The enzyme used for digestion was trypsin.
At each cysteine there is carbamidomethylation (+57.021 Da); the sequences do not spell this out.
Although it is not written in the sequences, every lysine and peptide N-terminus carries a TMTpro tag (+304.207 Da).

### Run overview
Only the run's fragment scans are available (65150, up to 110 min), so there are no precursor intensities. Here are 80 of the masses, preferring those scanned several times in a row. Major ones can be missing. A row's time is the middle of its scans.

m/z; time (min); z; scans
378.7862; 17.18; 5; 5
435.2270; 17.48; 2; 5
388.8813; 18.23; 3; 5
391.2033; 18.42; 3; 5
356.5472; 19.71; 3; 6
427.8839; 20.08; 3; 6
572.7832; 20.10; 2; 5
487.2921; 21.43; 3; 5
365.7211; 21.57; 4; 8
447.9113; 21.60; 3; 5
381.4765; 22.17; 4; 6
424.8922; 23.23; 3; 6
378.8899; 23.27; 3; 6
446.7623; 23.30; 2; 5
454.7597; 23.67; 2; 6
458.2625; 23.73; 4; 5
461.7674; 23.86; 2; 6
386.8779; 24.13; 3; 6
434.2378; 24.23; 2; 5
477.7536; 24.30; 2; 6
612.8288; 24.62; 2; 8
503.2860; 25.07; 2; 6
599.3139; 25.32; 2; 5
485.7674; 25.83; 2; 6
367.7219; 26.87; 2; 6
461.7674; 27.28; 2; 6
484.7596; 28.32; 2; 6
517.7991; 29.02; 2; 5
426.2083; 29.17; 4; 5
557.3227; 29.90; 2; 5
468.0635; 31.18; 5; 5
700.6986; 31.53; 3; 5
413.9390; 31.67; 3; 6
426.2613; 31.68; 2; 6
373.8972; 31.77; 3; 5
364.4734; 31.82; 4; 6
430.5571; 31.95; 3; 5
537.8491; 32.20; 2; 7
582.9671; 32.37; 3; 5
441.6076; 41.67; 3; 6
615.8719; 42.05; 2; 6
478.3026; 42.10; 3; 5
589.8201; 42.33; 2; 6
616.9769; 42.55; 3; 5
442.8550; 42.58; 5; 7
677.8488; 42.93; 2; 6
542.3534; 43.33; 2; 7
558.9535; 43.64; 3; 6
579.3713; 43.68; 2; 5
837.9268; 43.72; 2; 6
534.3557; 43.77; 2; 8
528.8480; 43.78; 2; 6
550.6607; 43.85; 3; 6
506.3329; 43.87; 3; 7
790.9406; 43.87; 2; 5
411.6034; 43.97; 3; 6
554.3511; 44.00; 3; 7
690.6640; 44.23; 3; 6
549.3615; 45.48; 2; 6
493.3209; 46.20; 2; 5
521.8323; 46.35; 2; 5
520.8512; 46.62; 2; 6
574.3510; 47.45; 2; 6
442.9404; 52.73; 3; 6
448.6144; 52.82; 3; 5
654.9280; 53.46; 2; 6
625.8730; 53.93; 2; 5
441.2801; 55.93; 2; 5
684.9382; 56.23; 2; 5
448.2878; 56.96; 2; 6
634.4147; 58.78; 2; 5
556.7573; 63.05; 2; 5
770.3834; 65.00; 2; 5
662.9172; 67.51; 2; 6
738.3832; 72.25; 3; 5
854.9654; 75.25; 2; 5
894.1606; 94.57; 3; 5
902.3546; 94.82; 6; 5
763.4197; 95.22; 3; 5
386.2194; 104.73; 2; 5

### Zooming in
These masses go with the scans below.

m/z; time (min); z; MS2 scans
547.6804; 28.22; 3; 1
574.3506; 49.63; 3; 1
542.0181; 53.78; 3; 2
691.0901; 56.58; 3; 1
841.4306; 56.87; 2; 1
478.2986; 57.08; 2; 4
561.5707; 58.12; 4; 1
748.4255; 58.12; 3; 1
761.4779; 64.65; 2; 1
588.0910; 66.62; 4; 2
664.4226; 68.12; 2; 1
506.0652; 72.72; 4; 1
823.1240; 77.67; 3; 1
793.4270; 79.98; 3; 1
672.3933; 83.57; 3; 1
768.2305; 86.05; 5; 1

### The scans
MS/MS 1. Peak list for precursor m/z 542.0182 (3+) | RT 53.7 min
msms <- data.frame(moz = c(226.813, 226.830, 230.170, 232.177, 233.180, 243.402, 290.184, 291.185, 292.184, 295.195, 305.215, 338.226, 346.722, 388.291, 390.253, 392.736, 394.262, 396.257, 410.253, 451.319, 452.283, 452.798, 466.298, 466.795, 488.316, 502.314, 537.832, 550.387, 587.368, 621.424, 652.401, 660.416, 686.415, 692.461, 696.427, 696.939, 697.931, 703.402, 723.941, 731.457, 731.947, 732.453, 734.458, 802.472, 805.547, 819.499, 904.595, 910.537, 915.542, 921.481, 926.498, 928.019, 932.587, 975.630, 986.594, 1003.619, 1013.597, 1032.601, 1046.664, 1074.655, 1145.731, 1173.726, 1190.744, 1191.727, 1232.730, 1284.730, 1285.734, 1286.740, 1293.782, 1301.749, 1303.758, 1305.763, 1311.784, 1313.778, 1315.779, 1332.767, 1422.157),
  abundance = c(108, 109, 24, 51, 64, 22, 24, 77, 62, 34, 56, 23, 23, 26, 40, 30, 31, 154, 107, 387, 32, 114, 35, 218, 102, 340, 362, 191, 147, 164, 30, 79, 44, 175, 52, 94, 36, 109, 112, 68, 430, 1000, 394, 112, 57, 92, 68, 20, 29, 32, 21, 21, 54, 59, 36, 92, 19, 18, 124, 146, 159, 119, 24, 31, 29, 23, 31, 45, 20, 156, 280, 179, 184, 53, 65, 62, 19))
Candidates, best first: {"RTGTVLAAVK": "99%"}
Fragment assignments:
451.319 y(1)
550.387 y(2)
621.424 y(3)
692.461 y(4)
805.547 y(5)
819.499 b(5)
410.253 b(5)++
932.587 b(6)
466.795 b(6)++
1003.619 b(7)
502.314 b(7)++
1074.655 b(8)
537.832 b(8)++
1173.726 b(9)
587.368 b(9)++
703.402 b(4)-NH3
802.472 b(5)-NH3
986.594 b(7)-NH3
975.630 a(7)
1046.664 a(8)
1145.731 a(9)
305.215 cleaved tag

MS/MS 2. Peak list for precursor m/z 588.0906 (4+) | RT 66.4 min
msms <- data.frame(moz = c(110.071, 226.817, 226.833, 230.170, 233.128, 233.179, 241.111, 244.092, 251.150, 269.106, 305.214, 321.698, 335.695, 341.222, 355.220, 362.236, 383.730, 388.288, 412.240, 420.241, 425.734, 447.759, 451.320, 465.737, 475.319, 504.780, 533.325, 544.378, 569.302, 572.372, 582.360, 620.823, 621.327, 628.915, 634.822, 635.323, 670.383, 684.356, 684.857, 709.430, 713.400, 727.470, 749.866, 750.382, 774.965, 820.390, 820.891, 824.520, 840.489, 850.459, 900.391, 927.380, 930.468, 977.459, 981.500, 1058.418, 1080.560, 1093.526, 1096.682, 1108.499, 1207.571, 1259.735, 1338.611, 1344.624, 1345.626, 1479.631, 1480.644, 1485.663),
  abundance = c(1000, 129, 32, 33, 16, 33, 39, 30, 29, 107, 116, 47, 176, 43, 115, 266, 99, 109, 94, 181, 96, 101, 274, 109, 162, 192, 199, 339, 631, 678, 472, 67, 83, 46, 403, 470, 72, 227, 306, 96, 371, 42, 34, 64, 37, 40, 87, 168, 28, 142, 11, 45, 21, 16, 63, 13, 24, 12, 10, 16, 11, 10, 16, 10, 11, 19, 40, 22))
Candidates, best first: {"DLHMEYKPYKI": "99%"}
Fragment assignments:
727.470 y(3)
824.520 y(4)
628.915 y(5)++
774.965 y(7)++
840.489 y(8)++
420.241 b(1)
533.325 b(2)
670.383 b(3)
335.695 b(3)++
930.468 b(5)
465.737 b(5)++
1093.526 b(6)
110.071 Imm-H
305.214 cleaved tag

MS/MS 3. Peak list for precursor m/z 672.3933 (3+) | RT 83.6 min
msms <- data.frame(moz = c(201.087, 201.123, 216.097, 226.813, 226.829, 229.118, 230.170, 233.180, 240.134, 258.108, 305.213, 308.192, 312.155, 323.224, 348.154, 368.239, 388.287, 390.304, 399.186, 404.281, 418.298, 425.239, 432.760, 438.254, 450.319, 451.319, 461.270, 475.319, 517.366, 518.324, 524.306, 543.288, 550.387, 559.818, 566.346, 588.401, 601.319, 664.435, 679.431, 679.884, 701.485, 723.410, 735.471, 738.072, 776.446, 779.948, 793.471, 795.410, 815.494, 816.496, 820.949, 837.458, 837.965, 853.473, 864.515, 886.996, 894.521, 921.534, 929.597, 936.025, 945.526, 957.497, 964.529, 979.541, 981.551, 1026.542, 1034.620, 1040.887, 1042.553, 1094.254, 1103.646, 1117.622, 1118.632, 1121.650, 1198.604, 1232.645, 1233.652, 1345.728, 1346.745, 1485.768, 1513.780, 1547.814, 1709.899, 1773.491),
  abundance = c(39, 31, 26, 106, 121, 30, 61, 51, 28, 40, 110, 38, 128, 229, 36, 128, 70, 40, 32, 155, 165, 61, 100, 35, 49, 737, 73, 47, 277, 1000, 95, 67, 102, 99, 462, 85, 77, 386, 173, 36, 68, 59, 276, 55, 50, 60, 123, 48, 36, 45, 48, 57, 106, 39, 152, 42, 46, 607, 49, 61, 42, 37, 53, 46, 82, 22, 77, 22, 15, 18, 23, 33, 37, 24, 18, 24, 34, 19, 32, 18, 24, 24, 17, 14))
Candidates, best first: {"LVFAEGISTNLDK": "99%"}
Fragment assignments:
451.319 y(1)
566.346 y(2)
679.431 y(3)
793.471 y(4)
894.521 y(5)
981.551 y(6)
418.298 b(1)
517.366 b(2)
664.435 b(3)
735.471 b(4)
864.515 b(5)
921.534 b(6)
1034.620 b(7)
1121.650 b(8)
776.446 y(4)-NH3
964.529 y(6)-NH3
1103.646 b(8)-H2O
1547.814 b(12)-NH3
390.304 a(1)
201.087 int AE
201.123 int IS
216.097 int TN
229.118 int LD
258.108 int AEG
348.154 int FAE
305.213 cleaved tag

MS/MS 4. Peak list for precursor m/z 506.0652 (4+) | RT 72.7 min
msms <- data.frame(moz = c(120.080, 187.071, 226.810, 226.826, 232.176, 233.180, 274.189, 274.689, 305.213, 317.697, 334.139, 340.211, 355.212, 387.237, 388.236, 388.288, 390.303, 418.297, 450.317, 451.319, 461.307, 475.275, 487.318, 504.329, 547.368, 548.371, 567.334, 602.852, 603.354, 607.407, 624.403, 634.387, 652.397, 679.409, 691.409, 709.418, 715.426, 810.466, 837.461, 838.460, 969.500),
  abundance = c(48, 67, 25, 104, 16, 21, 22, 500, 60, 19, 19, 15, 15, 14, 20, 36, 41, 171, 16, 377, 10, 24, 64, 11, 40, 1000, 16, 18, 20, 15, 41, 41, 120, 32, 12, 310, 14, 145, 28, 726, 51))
Candidates, best first: {"APLEPHIAALPGVK": "90%"}
Fragment assignments:
451.319 y(1)
607.407 y(3)
715.426 b(4)
475.275 b(6)++
567.334 b(8)++
602.852 b(9)++
305.213 cleaved tag
603.354 b(9)++ M+1
Probably co-isolated: ISFGEMPK, charge 3, m/z 506.29; its peaks: y(2) 548.371, b(3) 652.397, y(3) 679.409, b(4) 709.418, b(5) 838.460, b(6) 969.500

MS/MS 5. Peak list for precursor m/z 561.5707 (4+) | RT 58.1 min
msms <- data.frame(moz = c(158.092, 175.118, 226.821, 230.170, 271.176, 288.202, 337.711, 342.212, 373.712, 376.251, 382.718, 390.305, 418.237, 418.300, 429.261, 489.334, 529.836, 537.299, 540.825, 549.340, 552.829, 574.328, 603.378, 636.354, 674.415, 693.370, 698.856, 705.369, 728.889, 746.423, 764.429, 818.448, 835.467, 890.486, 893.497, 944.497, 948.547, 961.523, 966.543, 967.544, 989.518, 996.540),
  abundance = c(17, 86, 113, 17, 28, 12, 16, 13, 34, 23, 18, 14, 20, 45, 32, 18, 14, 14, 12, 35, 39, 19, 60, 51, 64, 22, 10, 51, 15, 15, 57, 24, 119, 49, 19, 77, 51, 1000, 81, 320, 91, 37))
Candidates, best first: {"AINALANPTTN[Deamidated]SYKR": "85%"}
Fragment assignments:
175.118 y(1)
429.261 y(4)++
537.299 y(6)++
636.354 y(8)++
693.370 y(9)++
728.889 y(10)++
376.251 b(1)
489.334 b(2)
603.378 b(3)
674.415 b(4)
158.092 y(1)-NH3

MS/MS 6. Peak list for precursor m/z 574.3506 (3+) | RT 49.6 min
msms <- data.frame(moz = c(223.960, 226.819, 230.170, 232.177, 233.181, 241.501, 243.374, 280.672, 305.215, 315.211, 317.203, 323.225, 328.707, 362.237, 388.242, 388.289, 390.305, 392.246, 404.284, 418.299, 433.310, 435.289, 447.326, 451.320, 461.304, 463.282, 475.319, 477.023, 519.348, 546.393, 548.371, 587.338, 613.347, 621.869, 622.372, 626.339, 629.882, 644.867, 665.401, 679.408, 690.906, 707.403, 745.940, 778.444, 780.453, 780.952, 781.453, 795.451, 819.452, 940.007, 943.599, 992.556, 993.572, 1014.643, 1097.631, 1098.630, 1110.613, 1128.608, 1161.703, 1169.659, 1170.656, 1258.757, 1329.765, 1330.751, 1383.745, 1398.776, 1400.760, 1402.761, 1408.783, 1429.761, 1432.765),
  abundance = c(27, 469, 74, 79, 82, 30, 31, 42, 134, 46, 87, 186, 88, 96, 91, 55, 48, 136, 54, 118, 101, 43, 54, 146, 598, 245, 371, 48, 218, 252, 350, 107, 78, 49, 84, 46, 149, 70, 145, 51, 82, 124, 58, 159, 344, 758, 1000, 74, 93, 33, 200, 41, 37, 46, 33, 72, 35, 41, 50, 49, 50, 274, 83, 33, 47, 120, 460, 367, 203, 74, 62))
Candidates, best first: {"SAPFAPAARPK": "99%"}
Fragment assignments:
451.320 y(1)
548.371 y(2)
943.599 y(6)
1014.643 y(7)
1161.703 y(8)
1258.757 y(9)
629.882 y(9)++
665.401 y(10)++
392.246 b(1)
463.282 b(2)
707.403 b(4)
778.444 b(5)
587.338 b(9)++
433.310 y(1)-H2O
435.289 a(2)
679.408 a(4)
305.215 cleaved tag

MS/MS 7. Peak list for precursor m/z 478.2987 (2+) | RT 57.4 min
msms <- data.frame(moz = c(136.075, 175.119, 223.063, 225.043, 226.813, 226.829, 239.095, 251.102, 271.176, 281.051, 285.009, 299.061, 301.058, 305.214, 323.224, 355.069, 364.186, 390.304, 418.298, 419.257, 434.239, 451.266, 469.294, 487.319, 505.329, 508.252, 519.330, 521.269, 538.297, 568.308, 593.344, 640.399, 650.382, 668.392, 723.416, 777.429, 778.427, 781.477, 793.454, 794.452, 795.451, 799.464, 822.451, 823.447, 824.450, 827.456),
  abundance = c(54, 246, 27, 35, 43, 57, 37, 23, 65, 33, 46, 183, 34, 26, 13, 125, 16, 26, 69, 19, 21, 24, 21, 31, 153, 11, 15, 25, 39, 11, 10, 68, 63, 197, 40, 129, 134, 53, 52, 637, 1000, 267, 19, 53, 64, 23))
Candidates, best first: not identified

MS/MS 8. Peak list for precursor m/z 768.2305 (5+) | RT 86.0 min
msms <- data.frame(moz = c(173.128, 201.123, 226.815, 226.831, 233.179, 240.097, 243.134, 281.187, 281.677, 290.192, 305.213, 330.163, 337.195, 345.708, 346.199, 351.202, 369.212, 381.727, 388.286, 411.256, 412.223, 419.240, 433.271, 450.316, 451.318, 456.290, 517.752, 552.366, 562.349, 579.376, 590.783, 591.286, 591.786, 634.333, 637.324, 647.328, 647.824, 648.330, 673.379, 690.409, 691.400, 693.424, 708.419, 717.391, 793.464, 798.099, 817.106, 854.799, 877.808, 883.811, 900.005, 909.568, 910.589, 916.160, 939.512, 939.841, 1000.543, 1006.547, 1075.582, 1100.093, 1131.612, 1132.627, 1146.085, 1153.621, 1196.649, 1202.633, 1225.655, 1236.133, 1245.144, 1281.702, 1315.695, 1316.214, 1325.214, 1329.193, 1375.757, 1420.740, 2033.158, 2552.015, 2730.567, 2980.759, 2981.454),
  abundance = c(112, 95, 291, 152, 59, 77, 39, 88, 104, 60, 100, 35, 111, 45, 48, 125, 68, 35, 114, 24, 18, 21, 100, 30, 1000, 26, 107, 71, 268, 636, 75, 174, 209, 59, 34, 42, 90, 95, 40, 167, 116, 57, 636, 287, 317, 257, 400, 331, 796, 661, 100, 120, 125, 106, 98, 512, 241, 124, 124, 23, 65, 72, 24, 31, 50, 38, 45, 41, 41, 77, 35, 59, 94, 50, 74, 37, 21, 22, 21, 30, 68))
Candidates, best first: {"QFLSLMEKPDVDHIEGLSPAISIEQK": "90%"}
Fragment assignments:
451.318 y(1)
579.376 y(2)
290.192 y(2)++
708.419 y(3)
411.256 y(4)++
433.271 b(1)
693.424 b(3)
1153.621 b(7)
793.464 b(8)++
1006.547 b(12)++
939.512 b(20)+++
562.349 y(2)-NH3
281.677 y(2)-NH3++
690.409 y(3)-H2O
345.708 y(3)-H2O++
346.199 y(3)-NH3++
1315.695 b(18)-H2O++
330.163 int SIE
369.212 int LSPA
305.213 cleaved tag

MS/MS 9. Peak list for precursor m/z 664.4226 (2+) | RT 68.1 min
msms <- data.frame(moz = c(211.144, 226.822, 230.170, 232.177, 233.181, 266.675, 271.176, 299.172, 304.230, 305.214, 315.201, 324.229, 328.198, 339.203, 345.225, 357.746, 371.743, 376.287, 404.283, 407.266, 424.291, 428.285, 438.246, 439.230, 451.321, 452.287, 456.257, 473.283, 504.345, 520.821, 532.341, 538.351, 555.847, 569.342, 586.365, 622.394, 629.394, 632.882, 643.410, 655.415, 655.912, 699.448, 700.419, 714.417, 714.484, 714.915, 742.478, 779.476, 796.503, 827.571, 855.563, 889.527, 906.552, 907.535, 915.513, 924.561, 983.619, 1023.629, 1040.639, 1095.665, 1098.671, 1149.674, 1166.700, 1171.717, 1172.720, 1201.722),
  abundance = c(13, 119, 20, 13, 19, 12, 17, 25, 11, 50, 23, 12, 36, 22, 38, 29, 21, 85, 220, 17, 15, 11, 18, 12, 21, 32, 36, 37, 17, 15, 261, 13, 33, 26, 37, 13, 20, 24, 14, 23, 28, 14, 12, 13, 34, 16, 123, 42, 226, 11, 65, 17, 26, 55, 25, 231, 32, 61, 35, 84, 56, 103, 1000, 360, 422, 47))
Candidates, best first: {"VQPIIQGLR": "99%"}
Fragment assignments:
345.225 y(3)
473.283 y(4)
586.365 y(5)
699.448 y(6)
796.503 y(7)
924.561 y(8)
404.283 b(1)
532.341 b(2)
629.394 b(3)
742.478 b(4)
855.563 b(5)
983.619 b(6)
1040.639 b(7)
271.176 y(2)-NH3
328.198 y(3)-NH3
456.257 y(4)-NH3
569.342 y(5)-NH3
779.476 y(7)-NH3
907.535 y(8)-NH3
376.287 a(1)
504.345 a(2)
714.484 a(4)
827.571 a(5)
655.415 prec-H2O++
655.912 prec-NH3++
299.172 int IQG
324.229 int PII
339.203 int QPI
452.287 int QPII
622.394 int PIIQGL
305.214 cleaved tag

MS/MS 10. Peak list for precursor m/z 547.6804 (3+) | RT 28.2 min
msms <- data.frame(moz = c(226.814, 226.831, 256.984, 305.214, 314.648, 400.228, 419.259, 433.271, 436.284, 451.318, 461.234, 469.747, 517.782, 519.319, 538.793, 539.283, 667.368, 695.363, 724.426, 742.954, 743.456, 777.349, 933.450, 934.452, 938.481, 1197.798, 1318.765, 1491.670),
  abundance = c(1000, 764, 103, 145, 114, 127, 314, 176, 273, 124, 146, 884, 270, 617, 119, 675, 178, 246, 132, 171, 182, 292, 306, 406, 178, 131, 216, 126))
Candidates, best first: no confident match

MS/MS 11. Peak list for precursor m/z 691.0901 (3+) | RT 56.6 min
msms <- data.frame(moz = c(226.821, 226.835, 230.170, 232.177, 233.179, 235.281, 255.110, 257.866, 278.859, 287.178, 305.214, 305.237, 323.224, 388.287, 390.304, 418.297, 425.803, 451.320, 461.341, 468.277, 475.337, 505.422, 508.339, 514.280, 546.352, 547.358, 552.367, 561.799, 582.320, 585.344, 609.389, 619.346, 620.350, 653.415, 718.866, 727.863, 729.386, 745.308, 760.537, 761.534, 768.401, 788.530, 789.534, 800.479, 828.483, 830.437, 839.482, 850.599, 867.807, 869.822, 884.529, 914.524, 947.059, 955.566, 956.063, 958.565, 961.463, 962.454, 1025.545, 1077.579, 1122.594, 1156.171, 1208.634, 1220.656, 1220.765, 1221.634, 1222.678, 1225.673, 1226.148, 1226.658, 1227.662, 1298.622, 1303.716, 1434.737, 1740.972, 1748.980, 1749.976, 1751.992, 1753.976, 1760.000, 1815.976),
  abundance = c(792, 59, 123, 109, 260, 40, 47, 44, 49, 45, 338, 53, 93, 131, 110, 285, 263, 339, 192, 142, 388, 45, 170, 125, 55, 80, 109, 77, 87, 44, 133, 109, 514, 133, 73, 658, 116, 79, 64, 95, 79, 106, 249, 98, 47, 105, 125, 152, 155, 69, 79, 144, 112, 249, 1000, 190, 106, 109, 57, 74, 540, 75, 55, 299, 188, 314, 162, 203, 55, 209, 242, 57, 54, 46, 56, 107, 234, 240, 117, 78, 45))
Candidates, best first: {"LKVPGETQ[Deamidated]TGK": "98%"}
Fragment assignments:
451.320 y(1)
508.339 y(2)
609.389 y(3)
839.482 y(5)
1025.545 y(7)
1122.594 y(8)
561.799 y(8)++
418.297 b(1)
850.599 b(2)
425.803 b(2)++
475.337 b(3)++
552.367 b(5)++
390.304 a(1)
305.214 cleaved tag

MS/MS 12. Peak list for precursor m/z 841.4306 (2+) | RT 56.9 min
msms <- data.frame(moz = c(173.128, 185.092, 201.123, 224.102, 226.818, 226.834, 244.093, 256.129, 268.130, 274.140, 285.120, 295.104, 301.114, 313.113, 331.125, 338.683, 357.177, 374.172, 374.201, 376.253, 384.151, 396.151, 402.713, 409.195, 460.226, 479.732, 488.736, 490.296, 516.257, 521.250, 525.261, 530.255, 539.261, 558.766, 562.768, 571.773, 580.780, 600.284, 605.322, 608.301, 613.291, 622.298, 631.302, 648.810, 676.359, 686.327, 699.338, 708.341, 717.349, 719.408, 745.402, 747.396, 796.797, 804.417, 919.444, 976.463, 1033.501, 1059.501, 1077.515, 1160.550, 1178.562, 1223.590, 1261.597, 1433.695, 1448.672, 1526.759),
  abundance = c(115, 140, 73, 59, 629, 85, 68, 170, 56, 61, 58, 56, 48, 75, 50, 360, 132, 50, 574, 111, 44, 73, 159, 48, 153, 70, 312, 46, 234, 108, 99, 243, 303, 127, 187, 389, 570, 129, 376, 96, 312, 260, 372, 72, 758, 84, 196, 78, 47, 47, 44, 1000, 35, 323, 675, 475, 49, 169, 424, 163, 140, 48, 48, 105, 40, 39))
Candidates, best first: {"ANDAAGDGTTTATVL": "99%"}
Fragment assignments:
376.253 b(1)
490.296 b(2)
605.322 b(3)
676.359 b(4)
747.396 b(5)
804.417 b(6)
919.444 b(7)
976.463 b(8)
1077.515 b(9)
1178.562 b(10)
1059.501 b(9)-H2O
1160.550 b(10)-H2O
1261.597 b(11)-H2O
1433.695 b(13)-H2O
244.093 int AGD
256.129 int TTA-H2O
274.140 int TTA
301.114 int NDA
331.125 int GDGT

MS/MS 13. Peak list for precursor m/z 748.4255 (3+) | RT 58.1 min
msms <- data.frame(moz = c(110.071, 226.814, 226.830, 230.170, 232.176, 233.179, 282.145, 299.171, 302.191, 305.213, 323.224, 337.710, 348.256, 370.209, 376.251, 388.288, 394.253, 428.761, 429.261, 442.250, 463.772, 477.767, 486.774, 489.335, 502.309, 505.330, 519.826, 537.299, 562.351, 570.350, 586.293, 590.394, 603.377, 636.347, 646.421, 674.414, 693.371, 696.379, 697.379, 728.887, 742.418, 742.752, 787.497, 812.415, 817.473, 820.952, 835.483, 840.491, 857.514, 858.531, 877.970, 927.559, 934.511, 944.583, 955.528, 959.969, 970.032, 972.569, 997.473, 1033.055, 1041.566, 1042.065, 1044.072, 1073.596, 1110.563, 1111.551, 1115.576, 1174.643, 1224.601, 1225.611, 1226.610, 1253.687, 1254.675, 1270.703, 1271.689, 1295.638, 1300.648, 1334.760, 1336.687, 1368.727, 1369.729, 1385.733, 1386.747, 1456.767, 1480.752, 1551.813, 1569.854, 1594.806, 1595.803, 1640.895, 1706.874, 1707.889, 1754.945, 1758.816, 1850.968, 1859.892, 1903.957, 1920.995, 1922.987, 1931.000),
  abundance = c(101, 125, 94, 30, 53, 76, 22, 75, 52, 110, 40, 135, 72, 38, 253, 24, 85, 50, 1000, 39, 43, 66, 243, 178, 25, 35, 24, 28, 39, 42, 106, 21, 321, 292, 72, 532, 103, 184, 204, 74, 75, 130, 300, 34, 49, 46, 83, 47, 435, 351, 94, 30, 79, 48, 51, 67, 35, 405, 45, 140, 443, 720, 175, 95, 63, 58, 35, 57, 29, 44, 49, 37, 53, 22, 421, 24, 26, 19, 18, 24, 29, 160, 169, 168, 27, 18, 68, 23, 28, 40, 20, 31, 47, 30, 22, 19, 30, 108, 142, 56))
The same neutral mass as scan 5, at another charge and at about the same time. Recurring here: scan 5's b(2), b(3), b(4), y(4)++, y(6)++, y(8)++, y(9)++ and y(10)++.
Candidates, best first: {"AINALANPTTN[Deamidated]SYKR": "99%"}
Fragment assignments:
857.514 y(4)
429.261 y(4)++
486.774 y(5)++
1073.596 y(6)
537.299 y(6)++
1174.643 y(7)
1271.689 y(8)
636.347 y(8)++
1385.733 y(9)
693.371 y(9)++
1456.767 y(10)
728.887 y(10)++
1569.854 y(11)
1640.895 y(12)
820.952 y(12)++
1754.945 y(13)
877.970 y(13)++
934.511 y(14)++
376.251 b(1)
489.335 b(2)
603.377 b(3)
674.414 b(4)
787.497 b(5)
858.531 b(6)
972.569 b(7)
1386.747 b(11)
590.394 y(2)-NH3
840.491 y(4)-NH3
477.767 y(5)-H2O++
1253.687 y(8)-H2O
1369.729 b(11)-NH3
348.256 a(1)
646.421 a(4)
944.583 a(7)
742.418 prec-H2O+++
742.752 prec-NH3+++
299.171 int INA
370.209 int NALA
305.213 cleaved tag

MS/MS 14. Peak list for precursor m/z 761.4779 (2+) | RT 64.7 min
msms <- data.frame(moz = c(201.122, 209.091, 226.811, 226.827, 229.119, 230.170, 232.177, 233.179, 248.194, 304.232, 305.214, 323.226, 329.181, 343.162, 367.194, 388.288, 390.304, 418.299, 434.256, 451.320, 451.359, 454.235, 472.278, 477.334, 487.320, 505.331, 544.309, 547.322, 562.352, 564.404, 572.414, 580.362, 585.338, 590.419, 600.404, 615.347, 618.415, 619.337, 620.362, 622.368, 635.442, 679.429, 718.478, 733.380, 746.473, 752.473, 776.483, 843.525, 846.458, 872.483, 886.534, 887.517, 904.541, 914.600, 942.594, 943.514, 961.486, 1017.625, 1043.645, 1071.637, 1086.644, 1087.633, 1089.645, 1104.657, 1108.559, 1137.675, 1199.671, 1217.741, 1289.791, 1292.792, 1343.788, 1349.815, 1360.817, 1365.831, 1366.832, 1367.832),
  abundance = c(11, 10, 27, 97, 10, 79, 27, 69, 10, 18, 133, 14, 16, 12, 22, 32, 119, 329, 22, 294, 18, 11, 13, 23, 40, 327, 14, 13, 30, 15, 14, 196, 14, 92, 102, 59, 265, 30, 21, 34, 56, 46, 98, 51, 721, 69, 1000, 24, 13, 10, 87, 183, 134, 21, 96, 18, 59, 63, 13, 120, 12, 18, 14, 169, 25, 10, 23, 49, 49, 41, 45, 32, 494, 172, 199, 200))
Candidates, best first: {"LSIQPVEK": "99%"}
Fragment assignments:
451.320 y(1)
580.362 y(2)
679.429 y(3)
776.483 y(4)
904.541 y(5)
1017.625 y(6)
1104.657 y(7)
418.299 b(1)
505.331 b(2)
618.415 b(3)
746.473 b(4)
843.525 b(5)
942.594 b(6)
1071.637 b(7)
562.352 y(2)-H2O
886.534 y(5)-H2O
887.517 y(5)-NH3
1086.644 y(7)-H2O
1087.633 y(7)-NH3
487.320 b(2)-H2O
600.404 b(3)-H2O
390.304 a(1)
477.334 a(2)
590.419 a(3)
718.478 a(4)
914.600 a(6)
1043.645 a(7)
752.473 prec-H2O++
201.122 int SI
229.119 int VE
329.181 int SIQ
305.214 cleaved tag

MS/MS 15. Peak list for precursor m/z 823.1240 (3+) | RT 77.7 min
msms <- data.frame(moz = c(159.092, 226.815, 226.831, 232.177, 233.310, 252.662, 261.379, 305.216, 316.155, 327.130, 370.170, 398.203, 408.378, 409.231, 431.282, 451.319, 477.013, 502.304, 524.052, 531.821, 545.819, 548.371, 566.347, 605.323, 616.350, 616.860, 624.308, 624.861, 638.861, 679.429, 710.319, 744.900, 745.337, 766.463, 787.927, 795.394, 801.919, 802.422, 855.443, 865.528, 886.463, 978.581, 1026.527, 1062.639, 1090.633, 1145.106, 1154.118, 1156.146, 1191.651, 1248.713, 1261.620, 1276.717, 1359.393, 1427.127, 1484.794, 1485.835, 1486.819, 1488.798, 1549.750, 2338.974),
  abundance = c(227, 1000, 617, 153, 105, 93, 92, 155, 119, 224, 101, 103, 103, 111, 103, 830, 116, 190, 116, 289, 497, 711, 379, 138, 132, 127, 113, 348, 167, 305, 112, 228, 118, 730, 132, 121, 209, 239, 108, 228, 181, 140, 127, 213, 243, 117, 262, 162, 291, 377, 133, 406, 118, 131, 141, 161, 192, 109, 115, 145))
Candidates, best first: {"RFAPLNSWPDNVSLDK": "99%"}
Fragment assignments:
451.319 y(1)
566.347 y(2)
766.463 y(4)
865.528 y(5)
1191.651 y(8)
679.429 b(3)
502.304 b(6)++
1090.633 b(7)
545.819 b(7)++
1276.717 b(8)
638.861 b(8)++
1488.798 b(10)
744.900 b(10)++
801.919 b(11)++
886.463 b(13)-NH3++
1062.639 a(7)
1248.713 a(8)
327.130 int PDN
159.092 Imm-W
305.216 cleaved tag
802.422 b(11)++ M+1

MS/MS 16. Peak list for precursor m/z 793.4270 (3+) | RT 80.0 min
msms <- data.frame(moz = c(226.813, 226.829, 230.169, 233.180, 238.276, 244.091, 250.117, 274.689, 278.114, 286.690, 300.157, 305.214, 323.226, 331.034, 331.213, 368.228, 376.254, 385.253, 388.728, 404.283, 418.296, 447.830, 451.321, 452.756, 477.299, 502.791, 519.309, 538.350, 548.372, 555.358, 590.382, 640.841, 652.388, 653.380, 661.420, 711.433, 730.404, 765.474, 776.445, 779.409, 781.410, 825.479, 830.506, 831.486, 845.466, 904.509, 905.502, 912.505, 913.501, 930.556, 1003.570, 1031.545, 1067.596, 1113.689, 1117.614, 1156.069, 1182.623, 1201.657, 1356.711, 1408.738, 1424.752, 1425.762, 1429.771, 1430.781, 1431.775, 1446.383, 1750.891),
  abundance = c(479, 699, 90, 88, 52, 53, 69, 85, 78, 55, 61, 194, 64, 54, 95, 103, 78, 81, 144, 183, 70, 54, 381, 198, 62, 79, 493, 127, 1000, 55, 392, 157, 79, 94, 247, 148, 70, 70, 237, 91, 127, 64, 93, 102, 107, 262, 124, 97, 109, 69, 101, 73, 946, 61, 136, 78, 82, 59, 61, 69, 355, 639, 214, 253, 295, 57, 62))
Candidates, best first: {"ATLADQVNYWSNYPK": "99%"}
Fragment assignments:
451.321 y(1)
548.372 y(2)
274.689 y(2)++
711.433 y(3)
825.479 y(4)
912.505 y(5)
376.254 b(1)
477.299 b(2)
590.382 b(3)
661.420 b(4)
776.445 b(5)
904.509 b(6)
1003.570 b(7)
1117.614 b(8)
300.157 int LAD
305.214 cleaved tag
913.501 y(5) M+1

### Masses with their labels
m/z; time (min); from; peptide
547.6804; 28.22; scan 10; unlabelled
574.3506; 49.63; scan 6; SAPFAPAARPK
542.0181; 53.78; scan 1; RTGTVLAAVK
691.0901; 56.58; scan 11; LKVPGETQ[Deamidated]TGK
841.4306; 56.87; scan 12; ANDAAGDGTTTATVL
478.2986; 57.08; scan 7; unlabelled
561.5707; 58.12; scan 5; AINALANPTTN[Deamidated]SYKR
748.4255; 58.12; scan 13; AINALANPTTN[Deamidated]SYKR
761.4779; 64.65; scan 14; LSIQPVEK
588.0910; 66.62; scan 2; DLHMEYKPYKI
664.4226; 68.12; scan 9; VQPIIQGLR
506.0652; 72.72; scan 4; APLEPHIAALPGVK
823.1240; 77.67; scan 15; RFAPLNSWPDNVSLDK
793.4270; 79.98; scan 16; ATLADQVNYWSNYPK
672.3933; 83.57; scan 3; LVFAEGISTNLDK
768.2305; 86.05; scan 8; QFLSLMEKPDVDHIEGLSPAISIEQK